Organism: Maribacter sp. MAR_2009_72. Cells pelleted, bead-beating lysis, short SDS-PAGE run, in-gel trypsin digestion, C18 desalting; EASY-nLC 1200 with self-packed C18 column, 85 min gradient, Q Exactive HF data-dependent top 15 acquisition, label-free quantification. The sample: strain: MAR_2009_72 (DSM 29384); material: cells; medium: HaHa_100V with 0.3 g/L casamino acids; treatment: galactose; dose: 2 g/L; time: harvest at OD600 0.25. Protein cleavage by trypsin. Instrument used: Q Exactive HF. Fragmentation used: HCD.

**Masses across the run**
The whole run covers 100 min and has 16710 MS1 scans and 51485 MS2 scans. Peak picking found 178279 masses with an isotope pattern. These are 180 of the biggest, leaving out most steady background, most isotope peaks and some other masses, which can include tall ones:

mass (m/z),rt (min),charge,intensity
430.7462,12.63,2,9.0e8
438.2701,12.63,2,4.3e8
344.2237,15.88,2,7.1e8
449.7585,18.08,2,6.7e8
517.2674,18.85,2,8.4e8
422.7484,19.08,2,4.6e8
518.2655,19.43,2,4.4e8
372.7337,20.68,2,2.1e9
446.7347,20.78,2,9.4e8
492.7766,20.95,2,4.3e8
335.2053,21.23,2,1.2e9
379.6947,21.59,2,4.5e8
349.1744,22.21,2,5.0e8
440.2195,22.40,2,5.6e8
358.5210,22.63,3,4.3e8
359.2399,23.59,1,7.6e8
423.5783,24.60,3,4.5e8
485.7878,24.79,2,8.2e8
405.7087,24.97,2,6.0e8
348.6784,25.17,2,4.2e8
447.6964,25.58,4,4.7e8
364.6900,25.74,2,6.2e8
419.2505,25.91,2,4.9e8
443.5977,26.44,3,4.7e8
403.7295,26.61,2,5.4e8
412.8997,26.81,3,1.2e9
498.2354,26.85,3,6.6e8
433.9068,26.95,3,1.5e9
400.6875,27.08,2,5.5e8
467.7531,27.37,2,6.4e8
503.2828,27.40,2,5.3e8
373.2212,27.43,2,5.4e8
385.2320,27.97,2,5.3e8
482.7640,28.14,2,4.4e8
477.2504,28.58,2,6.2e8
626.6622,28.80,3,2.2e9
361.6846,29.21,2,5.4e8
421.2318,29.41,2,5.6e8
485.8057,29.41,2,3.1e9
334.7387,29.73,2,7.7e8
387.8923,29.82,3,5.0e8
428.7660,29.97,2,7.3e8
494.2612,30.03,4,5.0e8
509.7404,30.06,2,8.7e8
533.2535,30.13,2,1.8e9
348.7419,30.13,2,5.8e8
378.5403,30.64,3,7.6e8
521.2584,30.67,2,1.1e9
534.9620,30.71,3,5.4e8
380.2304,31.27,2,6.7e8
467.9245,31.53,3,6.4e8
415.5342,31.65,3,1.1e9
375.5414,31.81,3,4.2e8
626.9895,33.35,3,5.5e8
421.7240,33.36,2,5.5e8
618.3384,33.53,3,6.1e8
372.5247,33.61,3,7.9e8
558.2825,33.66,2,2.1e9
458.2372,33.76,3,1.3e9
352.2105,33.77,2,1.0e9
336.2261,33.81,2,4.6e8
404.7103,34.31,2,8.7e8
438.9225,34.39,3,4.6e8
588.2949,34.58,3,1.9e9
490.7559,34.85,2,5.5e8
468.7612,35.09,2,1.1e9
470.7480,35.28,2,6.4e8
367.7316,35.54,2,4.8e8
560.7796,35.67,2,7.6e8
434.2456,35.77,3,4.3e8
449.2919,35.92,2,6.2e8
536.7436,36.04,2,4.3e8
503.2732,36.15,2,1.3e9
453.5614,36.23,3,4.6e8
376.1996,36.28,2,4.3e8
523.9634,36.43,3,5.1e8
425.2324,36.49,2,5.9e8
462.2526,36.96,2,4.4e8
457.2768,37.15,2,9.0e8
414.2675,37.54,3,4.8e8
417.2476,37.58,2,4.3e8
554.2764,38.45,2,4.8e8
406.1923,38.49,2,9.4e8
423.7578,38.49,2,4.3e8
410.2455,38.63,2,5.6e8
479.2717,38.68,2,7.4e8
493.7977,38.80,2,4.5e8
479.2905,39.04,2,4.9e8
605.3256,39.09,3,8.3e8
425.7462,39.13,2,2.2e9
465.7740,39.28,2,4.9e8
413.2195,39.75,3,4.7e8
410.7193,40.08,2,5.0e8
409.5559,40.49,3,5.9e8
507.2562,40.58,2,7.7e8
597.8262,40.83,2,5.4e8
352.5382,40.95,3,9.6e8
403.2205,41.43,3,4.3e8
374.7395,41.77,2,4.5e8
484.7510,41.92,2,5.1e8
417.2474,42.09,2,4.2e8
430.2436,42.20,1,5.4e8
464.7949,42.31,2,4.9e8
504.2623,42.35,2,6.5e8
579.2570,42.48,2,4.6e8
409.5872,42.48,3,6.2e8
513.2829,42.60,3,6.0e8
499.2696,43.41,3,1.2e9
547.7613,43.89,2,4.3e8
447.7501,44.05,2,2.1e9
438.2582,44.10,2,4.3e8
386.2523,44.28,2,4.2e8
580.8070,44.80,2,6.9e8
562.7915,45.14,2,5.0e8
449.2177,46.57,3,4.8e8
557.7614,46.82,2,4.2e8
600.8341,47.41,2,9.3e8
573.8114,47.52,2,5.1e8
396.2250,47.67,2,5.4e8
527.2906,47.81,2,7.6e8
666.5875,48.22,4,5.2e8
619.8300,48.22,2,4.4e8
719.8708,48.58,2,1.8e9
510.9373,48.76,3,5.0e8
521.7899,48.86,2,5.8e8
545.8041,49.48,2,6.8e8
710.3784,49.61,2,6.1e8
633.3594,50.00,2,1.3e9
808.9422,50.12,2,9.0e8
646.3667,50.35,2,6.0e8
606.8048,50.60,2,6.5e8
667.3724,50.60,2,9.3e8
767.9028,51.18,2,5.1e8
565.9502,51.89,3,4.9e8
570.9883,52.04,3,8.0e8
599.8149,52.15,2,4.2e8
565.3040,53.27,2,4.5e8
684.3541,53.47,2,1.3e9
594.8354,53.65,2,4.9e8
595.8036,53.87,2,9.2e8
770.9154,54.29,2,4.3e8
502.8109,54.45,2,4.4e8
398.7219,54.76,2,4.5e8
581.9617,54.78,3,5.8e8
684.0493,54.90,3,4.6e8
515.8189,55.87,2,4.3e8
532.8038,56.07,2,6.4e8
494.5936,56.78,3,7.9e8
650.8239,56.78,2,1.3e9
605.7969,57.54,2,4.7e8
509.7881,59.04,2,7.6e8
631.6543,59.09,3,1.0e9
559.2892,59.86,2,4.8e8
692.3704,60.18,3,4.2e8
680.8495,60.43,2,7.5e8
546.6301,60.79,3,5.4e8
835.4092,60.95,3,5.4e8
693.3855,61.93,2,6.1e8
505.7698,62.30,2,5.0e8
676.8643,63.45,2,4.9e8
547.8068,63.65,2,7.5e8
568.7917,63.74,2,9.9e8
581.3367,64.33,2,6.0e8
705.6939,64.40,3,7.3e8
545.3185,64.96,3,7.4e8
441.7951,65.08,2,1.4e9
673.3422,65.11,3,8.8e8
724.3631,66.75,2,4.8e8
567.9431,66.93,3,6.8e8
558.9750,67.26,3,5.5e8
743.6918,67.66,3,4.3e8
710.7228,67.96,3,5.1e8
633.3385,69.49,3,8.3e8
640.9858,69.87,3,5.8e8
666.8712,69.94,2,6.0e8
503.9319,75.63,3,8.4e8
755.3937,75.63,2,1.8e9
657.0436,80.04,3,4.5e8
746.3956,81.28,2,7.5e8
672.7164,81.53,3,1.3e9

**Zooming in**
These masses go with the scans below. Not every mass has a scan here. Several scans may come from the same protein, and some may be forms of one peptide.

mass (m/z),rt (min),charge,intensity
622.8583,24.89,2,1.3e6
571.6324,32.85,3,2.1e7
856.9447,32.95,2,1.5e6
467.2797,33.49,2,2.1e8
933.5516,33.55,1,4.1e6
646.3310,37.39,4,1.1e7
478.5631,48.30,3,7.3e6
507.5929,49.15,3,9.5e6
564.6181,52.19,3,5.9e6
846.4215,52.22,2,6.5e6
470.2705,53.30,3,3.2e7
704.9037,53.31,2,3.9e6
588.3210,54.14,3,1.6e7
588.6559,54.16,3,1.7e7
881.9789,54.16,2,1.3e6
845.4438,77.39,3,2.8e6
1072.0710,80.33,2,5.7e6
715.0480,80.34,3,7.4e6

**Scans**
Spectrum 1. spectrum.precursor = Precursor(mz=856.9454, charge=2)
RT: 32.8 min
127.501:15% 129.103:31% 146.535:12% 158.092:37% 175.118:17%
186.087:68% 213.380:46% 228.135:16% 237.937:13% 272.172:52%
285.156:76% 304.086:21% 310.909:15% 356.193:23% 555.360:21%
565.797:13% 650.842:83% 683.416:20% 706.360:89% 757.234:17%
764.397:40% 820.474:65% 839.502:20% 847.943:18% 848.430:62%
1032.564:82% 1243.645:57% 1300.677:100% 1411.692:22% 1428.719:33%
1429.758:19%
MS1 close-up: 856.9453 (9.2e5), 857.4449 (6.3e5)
Matched peaks: y1 +R at 175.118, y2 +P at 272.172, y5 +GLL at 555.360, y6 +Q at 683.416, y7 +H at 820.474, y9 +PD at 1032.564, y11 +PN at 1243.645, y12 +G at 1300.677, y12^2 at 650.842, y13 +Q at 1428.719, y14^2 +V at 764.397, b2 +NA at 186.087, b3 +V at 285.156, y13-NH3 at 1411.692, y13-NH3^2 at 706.360, a2 at 158.092, precursor-H2O^2 at 847.943, precursor-NH3^2 at 848.430, int. VQ at 228.135, int. AVQG at 356.193
Proposed sequence: NAVQGPNPDHQGLLPR [near certain, 99%]

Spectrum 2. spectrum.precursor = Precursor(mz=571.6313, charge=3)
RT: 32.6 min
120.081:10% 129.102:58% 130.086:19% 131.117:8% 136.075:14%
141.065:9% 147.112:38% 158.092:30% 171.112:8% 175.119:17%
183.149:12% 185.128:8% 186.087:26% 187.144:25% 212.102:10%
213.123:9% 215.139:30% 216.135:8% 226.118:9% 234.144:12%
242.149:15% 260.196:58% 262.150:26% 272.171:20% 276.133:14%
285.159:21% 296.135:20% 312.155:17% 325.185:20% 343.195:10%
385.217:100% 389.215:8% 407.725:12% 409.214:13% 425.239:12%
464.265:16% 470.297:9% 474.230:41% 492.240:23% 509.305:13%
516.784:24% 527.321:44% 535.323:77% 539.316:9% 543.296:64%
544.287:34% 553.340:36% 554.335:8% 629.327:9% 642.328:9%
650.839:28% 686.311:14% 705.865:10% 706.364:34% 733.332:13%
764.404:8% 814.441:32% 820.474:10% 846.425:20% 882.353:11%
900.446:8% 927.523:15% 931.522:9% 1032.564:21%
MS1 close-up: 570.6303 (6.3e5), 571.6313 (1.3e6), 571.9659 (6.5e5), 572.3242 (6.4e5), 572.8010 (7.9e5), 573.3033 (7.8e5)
Same neutral mass as scan 1, in a different charge state and at about the same time. Recurring here: that scan's b2, b3, y1, y2, y7, y9, y12^2 and y14^2.
Matched peaks: y1 +R at 175.119, y2 +P at 272.171, y7 at 820.474, y9 +PD at 1032.564, y9^2 at 516.784, y12^2 +GPN at 650.839, y14^2 +VQ at 764.404, b2 +NA at 186.087, b3 +V at 285.159, y12-NH3^2 at 642.328, y13-H2O^2 at 705.865, y13-NH3^2 at 706.364, a2 at 158.092
Proposed sequence: NAVQGPNPDHQGLLPR [very likely, 90%]

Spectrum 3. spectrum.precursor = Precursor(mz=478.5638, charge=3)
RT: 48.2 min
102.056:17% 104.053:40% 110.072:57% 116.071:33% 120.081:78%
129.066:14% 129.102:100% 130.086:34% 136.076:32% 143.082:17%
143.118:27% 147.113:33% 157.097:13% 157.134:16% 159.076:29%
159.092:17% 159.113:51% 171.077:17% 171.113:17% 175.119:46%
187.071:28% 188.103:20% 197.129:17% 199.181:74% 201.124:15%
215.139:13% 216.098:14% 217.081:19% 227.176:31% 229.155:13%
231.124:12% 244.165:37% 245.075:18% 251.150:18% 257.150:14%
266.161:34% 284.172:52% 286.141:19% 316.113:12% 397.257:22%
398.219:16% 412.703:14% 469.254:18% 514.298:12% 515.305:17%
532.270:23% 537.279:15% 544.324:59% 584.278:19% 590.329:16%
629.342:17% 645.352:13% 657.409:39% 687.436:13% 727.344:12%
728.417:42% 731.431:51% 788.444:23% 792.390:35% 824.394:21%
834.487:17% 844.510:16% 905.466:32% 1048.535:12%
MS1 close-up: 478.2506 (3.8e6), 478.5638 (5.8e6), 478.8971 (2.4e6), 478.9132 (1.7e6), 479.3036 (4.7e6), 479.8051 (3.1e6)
Matched peaks: y1 +K at 147.113, y2 +H at 284.172, y3 +I at 397.257, y4 +F at 544.324, y5 +L at 657.409, y6 +M at 788.444, b2 +NT at 216.098, y1-H2O at 129.102, y1-NH3 at 130.086, y2-H2O at 266.161, a2 at 188.103, int. ADE at 316.113, int. FIH at 398.219, immonium E at 102.056, immonium M at 104.053, immonium H at 110.072, immonium F at 120.081
Proposed sequence: NTDADEMLFIHK [near certain, 99%]

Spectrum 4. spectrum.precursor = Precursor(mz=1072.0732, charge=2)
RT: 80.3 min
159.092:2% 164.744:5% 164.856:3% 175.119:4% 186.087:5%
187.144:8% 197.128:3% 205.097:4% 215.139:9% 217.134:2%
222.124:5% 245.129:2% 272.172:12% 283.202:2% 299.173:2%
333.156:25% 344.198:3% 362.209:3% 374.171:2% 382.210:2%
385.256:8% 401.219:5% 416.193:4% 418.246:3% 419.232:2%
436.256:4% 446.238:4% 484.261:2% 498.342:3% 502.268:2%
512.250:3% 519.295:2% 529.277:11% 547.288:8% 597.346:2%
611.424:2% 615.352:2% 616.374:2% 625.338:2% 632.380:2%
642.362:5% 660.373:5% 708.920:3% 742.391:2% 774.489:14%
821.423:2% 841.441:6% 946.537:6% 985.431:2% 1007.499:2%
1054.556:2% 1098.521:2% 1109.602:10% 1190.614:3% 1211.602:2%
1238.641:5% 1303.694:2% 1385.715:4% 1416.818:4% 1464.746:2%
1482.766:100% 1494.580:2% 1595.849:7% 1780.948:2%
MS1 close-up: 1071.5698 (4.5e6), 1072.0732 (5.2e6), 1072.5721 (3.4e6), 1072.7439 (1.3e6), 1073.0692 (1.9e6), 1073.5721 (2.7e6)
Matched peaks: y1 +R at 175.119, y2 +P at 272.172, y3 +I at 385.256, y4 +I at 498.342, y5 +L at 611.424, y6 +Y at 774.489, y8 +GD at 946.537, y9 +Y at 1109.602, y10 +E at 1238.641, y11 +F at 1385.715, y12 +P at 1482.766, y13 +I at 1595.849, b2 +TI at 215.139, b3 +F at 362.209, b4 +G at 419.232, b5 +Q at 547.288, b6 +I at 660.373, y12-H2O at 1464.746, b2-H2O at 197.128, b3-H2O at 344.198, b4-H2O at 401.219, b5-H2O at 529.277, b6-H2O at 642.362, a2 at 187.144, a5 at 519.295, a6 at 632.380, int. GQ at 186.087, int. FG at 205.097, int. PF-CO at 217.134, int. PF at 245.129, int. GQI at 299.173, int. FGQ at 333.156, int. PFE at 374.171, int. IFGQ at 446.238
Proposed sequence: TIFGQIPFEYGDYLIIPR at M+1 [near certain, 99%]

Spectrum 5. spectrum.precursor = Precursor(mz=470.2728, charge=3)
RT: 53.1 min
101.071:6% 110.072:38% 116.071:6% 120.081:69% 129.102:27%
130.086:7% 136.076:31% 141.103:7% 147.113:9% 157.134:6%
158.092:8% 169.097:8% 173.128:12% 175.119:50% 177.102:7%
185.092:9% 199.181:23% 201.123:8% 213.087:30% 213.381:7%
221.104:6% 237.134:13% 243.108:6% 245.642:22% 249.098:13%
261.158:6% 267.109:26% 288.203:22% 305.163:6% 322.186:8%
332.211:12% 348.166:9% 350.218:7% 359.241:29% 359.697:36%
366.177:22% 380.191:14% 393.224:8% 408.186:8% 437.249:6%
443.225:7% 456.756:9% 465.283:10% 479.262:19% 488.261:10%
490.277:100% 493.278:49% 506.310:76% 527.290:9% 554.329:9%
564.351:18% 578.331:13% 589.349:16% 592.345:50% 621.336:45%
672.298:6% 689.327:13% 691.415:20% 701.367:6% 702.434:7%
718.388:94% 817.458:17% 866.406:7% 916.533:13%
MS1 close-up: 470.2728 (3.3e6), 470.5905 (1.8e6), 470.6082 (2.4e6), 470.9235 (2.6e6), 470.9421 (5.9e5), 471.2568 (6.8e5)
Matched peaks: y1 +R at 175.119, y2 +I at 288.203, y3 +A at 359.241, y4 +F at 506.310, y5 +D at 621.336, y6 +P at 718.388, y6^2 at 359.697, y7 +V at 817.458, y8 +V at 916.533, y9^2 +H at 527.290, b4 at 493.278, b5 +V at 592.345, b6 +V at 691.415, y1-NH3 at 158.092, y6-NH3 at 701.367, a2 at 199.181, a4 at 465.283, a5 at 564.351, int. PD-CO at 185.092, int. PD at 213.087, int. HV at 237.134, int. EH-H2O at 249.098, int. EH at 267.109, int. EHV-H2O at 348.166, int. EHV at 366.177, int. IEH at 380.191, int. IEHV at 479.262, immonium H at 110.072, immonium F at 120.081
Proposed sequence: IIEHVVPDFAIR [very likely, 90%]
Another precursor seems to contribute: ISNQYTIVPAFR/3 at m/z 470.26, with b2 at 201.123, y2 at 322.186, y3 at 393.224, b4 at 443.225, y4 at 490.277, y5 at 589.349, y6 at 702.434

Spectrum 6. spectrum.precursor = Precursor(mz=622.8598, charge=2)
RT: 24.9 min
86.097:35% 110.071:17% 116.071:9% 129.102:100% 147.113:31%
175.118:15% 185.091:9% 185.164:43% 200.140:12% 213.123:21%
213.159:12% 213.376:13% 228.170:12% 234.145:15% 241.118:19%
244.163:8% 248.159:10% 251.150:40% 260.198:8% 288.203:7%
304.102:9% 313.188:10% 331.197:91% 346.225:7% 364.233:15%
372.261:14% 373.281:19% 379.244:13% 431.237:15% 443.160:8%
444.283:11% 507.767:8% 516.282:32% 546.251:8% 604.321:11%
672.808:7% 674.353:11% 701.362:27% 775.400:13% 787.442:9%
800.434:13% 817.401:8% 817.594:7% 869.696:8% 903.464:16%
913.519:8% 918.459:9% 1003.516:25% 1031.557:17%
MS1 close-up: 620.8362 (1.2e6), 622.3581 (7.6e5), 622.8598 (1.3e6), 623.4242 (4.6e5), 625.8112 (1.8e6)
Matched peaks: y1 +K at 147.113, y2 +S at 234.145, y3 +P at 331.197, y4 +I at 444.283, y7 +EMA at 775.400, y8 +Q at 903.464, y9 +K at 1031.557, y9^2 at 516.282, b2 +IV at 213.159, b7 at 800.434, b8 +I at 913.519, y1-H2O at 129.102, y3-H2O at 313.188, y9-NH3^2 at 507.767, a2 at 185.164, int. PS at 185.091, int. VK at 228.170, immonium L/I at 86.097
Proposed sequence: IVKQEMAIPSK at M+1 [near certain, 99%]

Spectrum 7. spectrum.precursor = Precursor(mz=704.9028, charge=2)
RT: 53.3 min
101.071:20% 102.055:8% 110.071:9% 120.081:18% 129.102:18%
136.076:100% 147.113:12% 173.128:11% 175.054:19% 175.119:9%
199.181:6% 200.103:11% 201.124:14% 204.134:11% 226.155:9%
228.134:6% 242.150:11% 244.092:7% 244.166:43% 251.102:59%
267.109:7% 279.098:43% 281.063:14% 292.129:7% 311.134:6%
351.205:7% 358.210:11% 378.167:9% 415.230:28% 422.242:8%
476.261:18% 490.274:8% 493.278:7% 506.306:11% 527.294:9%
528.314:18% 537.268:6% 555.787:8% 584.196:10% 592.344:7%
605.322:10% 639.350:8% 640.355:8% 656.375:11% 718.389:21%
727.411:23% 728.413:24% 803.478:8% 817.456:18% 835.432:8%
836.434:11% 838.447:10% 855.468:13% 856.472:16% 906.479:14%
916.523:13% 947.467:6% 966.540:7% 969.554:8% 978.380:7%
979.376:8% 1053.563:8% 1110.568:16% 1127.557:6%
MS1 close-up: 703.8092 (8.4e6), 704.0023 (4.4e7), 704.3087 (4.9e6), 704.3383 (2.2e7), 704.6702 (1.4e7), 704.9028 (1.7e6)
The same neutral mass as scan 5, at another charge and at about the same time. Recurring here: that scan's b4, b5, y1, y4, y6, y7, y8 and y9^2.
Matched peaks: y1 +R at 175.119, y4 +FAI at 506.306, y6 +PD at 718.389, y7 +V at 817.456, y8 +V at 916.523, y9^2 +H at 527.294, b4 at 493.278, b5 +V at 592.344, y11-H2O^2 at 639.350, a2 at 199.181, immonium E at 102.055, immonium H at 110.071, immonium F at 120.081
Proposed sequence: IIEHVVPDFAIR [near certain, 99%]
Another precursor seems to contribute: DYVQDNNEYLQAQIGNPK/3 at m/z 703.67, with y1 at 147.113, y2 at 244.166, b2 at 279.098, y3 at 358.210, b3 at 378.167, y4 at 415.230, y5 at 528.314, y6 at 656.375, y7 at 727.411, y8 at 855.468, b8 at 978.380

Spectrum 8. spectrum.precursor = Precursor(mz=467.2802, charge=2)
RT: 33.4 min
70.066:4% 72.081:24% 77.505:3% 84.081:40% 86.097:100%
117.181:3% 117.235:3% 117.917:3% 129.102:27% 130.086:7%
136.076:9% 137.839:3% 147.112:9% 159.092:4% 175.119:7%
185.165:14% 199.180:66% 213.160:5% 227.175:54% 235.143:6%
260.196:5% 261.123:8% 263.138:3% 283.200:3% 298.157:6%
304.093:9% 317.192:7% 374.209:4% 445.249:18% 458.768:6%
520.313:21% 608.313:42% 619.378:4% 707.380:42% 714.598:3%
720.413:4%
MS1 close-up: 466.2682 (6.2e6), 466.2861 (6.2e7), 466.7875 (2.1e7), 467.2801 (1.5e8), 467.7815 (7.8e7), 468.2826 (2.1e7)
Matched peaks: y1 +R at 175.119, y3 +AA at 317.192, y4 +Q at 445.249, y5 +Y at 608.313, y6 +V at 707.380, b2 +LL at 227.175, a2 at 199.180, precursor-NH3^2 at 458.768, int. LV-CO at 185.165, int. LV at 213.160, int. VY-CO at 235.143, int. VY at 263.138, immonium V at 72.081, immonium L/I at 86.097, immonium Y at 136.076
Proposed sequence: LLVYQAAR [very likely, 85%]

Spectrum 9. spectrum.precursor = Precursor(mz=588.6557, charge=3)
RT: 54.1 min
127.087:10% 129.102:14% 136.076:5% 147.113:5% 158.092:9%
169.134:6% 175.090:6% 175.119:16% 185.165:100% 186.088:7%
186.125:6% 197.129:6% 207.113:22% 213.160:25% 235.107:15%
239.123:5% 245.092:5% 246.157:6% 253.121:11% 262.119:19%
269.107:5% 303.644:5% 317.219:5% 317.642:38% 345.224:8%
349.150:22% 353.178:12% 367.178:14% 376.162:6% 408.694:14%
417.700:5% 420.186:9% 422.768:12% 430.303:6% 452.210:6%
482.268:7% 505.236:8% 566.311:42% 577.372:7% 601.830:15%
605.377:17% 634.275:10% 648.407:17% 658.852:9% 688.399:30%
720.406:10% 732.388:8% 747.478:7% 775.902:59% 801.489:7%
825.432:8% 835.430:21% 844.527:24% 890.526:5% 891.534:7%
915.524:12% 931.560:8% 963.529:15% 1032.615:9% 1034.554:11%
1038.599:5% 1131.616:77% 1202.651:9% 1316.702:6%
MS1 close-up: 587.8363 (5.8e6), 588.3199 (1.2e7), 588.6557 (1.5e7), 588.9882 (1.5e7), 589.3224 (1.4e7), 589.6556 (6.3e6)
Matched peaks: y1 +R at 175.119, y2 +A at 246.157, y3 +V at 345.224, y5 +FL at 605.377, y6 +D at 720.406, y7 +D at 835.430, y8 +K at 963.529, y8^2 at 482.268, y9 +A at 1034.554, y10 +P at 1131.616, y10^2 at 566.311, y11 +A at 1202.651, y11^2 at 601.830, y12 +N at 1316.702, y12^2 at 658.852, y13^2 +F at 732.388, y14^2 +S at 775.902, y15^2 +V at 825.432, b2 +LV at 213.160, y1-NH3 at 158.092, a2 at 185.165, int. NA at 186.088, int. SF-CO at 207.113, int. SF at 235.107, int. FN at 262.119, int. SFN at 349.150, int. SFNA at 420.186
Proposed sequence: LVSFNAPAKDDFLVAR at M+1 [near certain, 99%]

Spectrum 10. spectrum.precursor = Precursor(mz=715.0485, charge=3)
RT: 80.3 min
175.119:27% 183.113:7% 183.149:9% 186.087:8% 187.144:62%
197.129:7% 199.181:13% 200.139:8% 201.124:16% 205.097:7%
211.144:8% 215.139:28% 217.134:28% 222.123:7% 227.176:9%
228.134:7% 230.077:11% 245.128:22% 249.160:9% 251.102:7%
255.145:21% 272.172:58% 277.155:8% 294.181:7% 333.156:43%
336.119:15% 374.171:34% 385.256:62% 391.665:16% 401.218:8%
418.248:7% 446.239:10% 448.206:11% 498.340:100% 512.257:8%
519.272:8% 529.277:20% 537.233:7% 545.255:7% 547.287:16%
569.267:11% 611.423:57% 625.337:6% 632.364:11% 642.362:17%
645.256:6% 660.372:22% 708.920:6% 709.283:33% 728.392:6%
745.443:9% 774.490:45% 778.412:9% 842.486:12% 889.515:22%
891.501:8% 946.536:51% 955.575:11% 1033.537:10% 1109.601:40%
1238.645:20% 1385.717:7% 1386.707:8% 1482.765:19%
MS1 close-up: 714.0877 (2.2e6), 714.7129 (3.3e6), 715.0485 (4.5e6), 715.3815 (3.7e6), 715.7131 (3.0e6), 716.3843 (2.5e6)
Matched peaks: y1 +R at 175.119, y2 +P at 272.172, y3 +I at 385.256, y4 +I at 498.340, y5 +L at 611.423, y6 +Y at 774.490, y7 +D at 889.515, y8 +G at 946.536, y9 +Y at 1109.601, y10 +E at 1238.645, y11 +F at 1385.717, y12 +P at 1482.765, b2 +TI at 215.139, b5 +FGQ at 547.287, b6 +I at 660.372, b9 +PFE at 1033.537, y2-NH3 at 255.145, b2-H2O at 197.129, b4-H2O at 401.218, b5-H2O at 529.277, b6-H2O at 642.362, a2 at 187.144, int. IP-CO at 183.149, int. GQ at 186.087, int. LI-CO at 199.181, int. FG at 205.097, int. IP at 211.144, int. PF-CO at 217.134, int. LI at 227.176, int. PF at 245.128, int. YL-CO at 249.160, int. YL at 277.155, int. FGQ at 333.156, int. YGD at 336.119, int. PFE at 374.171, int. IFGQ at 446.239, int. PFEY at 537.233, int. PFEYGD at 709.283
Proposed sequence: TIFGQIPFEYGDYLIIPR at M+1 [near certain, 99%]

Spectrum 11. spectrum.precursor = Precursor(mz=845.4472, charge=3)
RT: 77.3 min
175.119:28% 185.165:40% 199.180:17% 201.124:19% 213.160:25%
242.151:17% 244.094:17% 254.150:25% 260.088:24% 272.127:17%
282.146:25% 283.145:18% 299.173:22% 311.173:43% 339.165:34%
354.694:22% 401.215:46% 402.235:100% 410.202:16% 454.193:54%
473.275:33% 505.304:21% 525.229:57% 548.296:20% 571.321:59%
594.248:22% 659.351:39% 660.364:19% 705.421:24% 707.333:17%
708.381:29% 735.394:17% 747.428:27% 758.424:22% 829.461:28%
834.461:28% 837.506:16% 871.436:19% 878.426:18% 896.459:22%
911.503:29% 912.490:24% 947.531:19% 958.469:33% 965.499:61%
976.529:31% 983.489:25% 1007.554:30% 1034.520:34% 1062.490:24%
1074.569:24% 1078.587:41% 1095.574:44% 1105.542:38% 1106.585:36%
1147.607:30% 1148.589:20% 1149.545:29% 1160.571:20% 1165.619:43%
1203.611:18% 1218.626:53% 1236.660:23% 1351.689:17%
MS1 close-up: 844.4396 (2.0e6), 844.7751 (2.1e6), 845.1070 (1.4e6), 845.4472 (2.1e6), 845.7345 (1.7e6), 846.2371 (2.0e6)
Matched peaks: y4 at 402.235, y5 +A at 473.275, y6 +W at 659.351, y7 +V at 758.424, y8 +A at 829.461, y9 +F at 976.529, b10 at 1007.554, y2-NH3 at 201.124
Proposed sequence: LGSHLLTLDGVEGTYFAVWAPSAK at M+2 [very likely, 90%]

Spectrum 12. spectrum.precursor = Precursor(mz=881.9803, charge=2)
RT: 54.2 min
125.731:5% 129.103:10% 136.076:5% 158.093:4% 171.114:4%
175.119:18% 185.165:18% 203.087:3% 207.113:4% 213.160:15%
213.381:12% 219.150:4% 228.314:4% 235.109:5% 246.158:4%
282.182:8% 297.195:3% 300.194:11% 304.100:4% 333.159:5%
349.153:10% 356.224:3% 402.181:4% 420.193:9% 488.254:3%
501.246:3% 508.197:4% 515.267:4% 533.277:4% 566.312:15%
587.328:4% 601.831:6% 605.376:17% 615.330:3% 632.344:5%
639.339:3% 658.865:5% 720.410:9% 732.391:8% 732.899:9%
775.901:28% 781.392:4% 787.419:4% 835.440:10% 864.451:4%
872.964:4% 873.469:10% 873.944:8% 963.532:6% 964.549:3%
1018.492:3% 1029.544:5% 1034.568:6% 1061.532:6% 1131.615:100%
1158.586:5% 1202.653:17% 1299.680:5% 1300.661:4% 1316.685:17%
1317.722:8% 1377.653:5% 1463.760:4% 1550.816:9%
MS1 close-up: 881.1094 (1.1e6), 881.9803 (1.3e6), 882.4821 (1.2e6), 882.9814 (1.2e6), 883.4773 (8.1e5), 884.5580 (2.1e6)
Matched peaks: y1 +R at 175.119, y2 +A at 246.158, y5 +FLV at 605.376, y6 +D at 720.410, y7 +D at 835.440, y8 +K at 963.532, y9 +A at 1034.568, y10 +P at 1131.615, y10^2 at 566.312, y11 +A at 1202.653, y11^2 at 601.831, y12 +N at 1316.685, y13 +F at 1463.760, y13^2 at 732.391, y14 +S at 1550.816, y14^2 at 775.901, b2 +LV at 213.160, b3 +S at 300.194, b6 +FNA at 632.344, b11 at 1158.586, y1-NH3 at 158.093, y12-NH3 at 1299.680, b3-H2O at 282.182, a2 at 185.165, precursor-H2O^2 at 872.964, precursor-NH3^2 at 873.469, int. VA at 171.114, int. SF-CO at 207.113, int. SF at 235.109, int. PAK at 297.195, int. FNA at 333.159, int. SFN at 349.153, y13^2 iso1 at 732.899
Proposed sequence: LVSFNAPAKDDFLVAR [near certain, 99%]

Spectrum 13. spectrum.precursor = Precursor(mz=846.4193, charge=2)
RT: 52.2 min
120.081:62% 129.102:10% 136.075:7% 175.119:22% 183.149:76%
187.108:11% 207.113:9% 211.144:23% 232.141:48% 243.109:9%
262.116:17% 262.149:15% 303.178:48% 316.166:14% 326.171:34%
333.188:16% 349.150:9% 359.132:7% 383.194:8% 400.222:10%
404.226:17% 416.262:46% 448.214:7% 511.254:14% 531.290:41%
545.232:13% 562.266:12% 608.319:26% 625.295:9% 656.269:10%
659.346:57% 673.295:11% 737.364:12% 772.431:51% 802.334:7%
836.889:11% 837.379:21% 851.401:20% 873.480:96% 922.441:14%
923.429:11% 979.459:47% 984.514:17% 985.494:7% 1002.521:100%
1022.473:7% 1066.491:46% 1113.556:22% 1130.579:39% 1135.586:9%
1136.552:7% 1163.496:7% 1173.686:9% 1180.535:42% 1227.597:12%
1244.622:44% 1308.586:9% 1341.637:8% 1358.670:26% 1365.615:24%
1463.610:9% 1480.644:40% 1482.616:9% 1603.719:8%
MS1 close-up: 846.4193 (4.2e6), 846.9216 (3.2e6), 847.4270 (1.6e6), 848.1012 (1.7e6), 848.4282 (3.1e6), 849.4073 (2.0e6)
Matched peaks: y1 +R at 175.119, y2 +G at 232.141, y3 +A at 303.178, y4 +L at 416.262, y5 +D at 531.290, y6 +Q at 659.346, y7 +L at 772.431, y8 +T at 873.480, y9 +E at 1002.521, y10 +Q at 1130.579, y11 +N at 1244.622, y12 +N at 1358.670, b2 +VS at 187.108, b4 +FN at 448.214, b5 +N at 562.266, y9-H2O at 984.514, y9-NH3 at 985.494, y10-NH3 at 1113.556, y11-NH3 at 1227.597, y12-NH3 at 1341.637, b3-H2O at 316.166, b5-NH3 at 545.232, b6-NH3 at 673.295, b7-NH3 at 802.334, int. NQ at 243.109, int. SFN at 349.150, immonium F at 120.081
Proposed sequence: VSFNNQETLQDLAGR [near certain, 99%]

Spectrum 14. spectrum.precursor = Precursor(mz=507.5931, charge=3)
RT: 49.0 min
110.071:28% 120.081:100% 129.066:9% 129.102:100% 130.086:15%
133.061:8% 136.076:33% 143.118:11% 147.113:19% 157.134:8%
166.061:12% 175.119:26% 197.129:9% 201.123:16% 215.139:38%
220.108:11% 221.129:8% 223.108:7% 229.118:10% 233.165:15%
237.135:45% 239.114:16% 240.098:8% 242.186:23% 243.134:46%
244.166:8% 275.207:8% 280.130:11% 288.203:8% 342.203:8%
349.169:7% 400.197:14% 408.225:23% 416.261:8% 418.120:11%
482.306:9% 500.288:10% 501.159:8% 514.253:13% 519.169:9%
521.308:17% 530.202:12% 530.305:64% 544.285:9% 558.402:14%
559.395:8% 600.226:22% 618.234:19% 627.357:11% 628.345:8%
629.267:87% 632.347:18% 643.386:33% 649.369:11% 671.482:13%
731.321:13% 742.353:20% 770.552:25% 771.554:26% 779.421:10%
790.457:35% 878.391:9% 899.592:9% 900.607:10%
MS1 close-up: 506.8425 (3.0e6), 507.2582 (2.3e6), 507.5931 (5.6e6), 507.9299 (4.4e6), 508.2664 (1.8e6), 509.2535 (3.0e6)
Matched peaks: no assignments
Proposed sequence: unknown

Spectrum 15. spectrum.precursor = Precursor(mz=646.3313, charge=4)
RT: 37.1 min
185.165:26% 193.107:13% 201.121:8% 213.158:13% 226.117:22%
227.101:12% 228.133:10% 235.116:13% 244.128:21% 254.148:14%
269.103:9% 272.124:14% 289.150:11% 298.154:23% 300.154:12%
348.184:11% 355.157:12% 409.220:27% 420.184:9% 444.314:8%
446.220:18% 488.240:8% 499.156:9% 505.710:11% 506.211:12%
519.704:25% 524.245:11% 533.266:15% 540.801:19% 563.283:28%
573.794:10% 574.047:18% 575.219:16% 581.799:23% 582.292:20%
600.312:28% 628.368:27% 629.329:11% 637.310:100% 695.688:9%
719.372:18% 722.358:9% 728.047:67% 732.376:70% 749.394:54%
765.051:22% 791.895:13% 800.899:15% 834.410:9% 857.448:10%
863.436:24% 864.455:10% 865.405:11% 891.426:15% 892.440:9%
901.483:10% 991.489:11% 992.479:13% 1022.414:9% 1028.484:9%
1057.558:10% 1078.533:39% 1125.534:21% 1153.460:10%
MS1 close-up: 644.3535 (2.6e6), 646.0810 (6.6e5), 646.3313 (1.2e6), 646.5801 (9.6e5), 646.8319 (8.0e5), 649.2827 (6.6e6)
Matched peaks: y6 at 600.312, y8 +PH at 834.410, y9 +G at 891.426, y9^2 at 446.220, y10 +H at 1028.484, y11 +P at 1125.534, y11^2 at 563.283, y15^2 at 732.376, y16^2 +H at 800.899, y17^2 +L at 857.448, y21^3 at 695.688, y22^3 +P at 728.047, b3 +N(+0.98)GV at 272.124, b20^2 at 991.489, y6-H2O at 582.292, y7-H2O at 719.372, y16-H2O^2 at 791.895, y18-NH3^2 at 892.440, a3 at 244.128, int. PAG at 226.117
Proposed sequence: N(+0.98)GVQPGNISLHPAGIPHGPHPGAAER at M+1 [very likely, 85%]

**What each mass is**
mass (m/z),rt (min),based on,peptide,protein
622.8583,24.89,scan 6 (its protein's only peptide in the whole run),IVKQEMAIPSK at M+1,"7,8-dihydroneopterin aldolase (A0A1H4L1A1) (rests on one peptide)"
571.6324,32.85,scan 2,NAVQGPNPDHQGLLPR,-
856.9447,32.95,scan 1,NAVQGPNPDHQGLLPR,-
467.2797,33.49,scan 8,LLVYQAAR,-
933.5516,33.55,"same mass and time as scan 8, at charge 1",LLVYQAAR,-
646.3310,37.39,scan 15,N(+0.98)GVQPGNISLHPAGIPHGPHPGAAER at M+1,"Homogentisate 1,2-dioxygenase (A0ABY0TYU0)"
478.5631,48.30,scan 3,NTDADEMLFIHK,"Homogentisate 1,2-dioxygenase (A0ABY0TYU0)"
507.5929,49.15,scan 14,no label,-
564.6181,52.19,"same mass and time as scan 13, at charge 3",VSFNNQETLQDLAGR,-
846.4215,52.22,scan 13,VSFNNQETLQDLAGR,-
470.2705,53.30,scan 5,IIEHVVPDFAIR,-
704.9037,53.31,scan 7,IIEHVVPDFAIR,-
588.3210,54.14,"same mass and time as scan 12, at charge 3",LVSFNAPAKDDFLVAR,"a variant or close relative of Homogentisate 1,2-dioxygenase (A0ABY0TYU0)"
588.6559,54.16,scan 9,LVSFNAPAKDDFLVAR at M+1,"a variant or close relative of Homogentisate 1,2-dioxygenase (A0ABY0TYU0)"
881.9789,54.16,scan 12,LVSFNAPAKDDFLVAR,"a variant or close relative of Homogentisate 1,2-dioxygenase (A0ABY0TYU0)"
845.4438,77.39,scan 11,LGSHLLTLDGVEGTYFAVWAPSAK at M+2,-
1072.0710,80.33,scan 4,TIFGQIPFEYGDYLIIPR at M+1,"Homogentisate 1,2-dioxygenase (A0ABY0TYU0)"
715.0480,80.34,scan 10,TIFGQIPFEYGDYLIIPR at M+1,"Homogentisate 1,2-dioxygenase (A0ABY0TYU0)"

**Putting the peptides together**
- Scans 3, 4, 9, 10, 12 and 15: 4 peptides of Homogentisate 1,2-dioxygenase (SAMN05192545_0131, A0ABY0TYU0, Maribacter dokdonensis) or of its close relatives.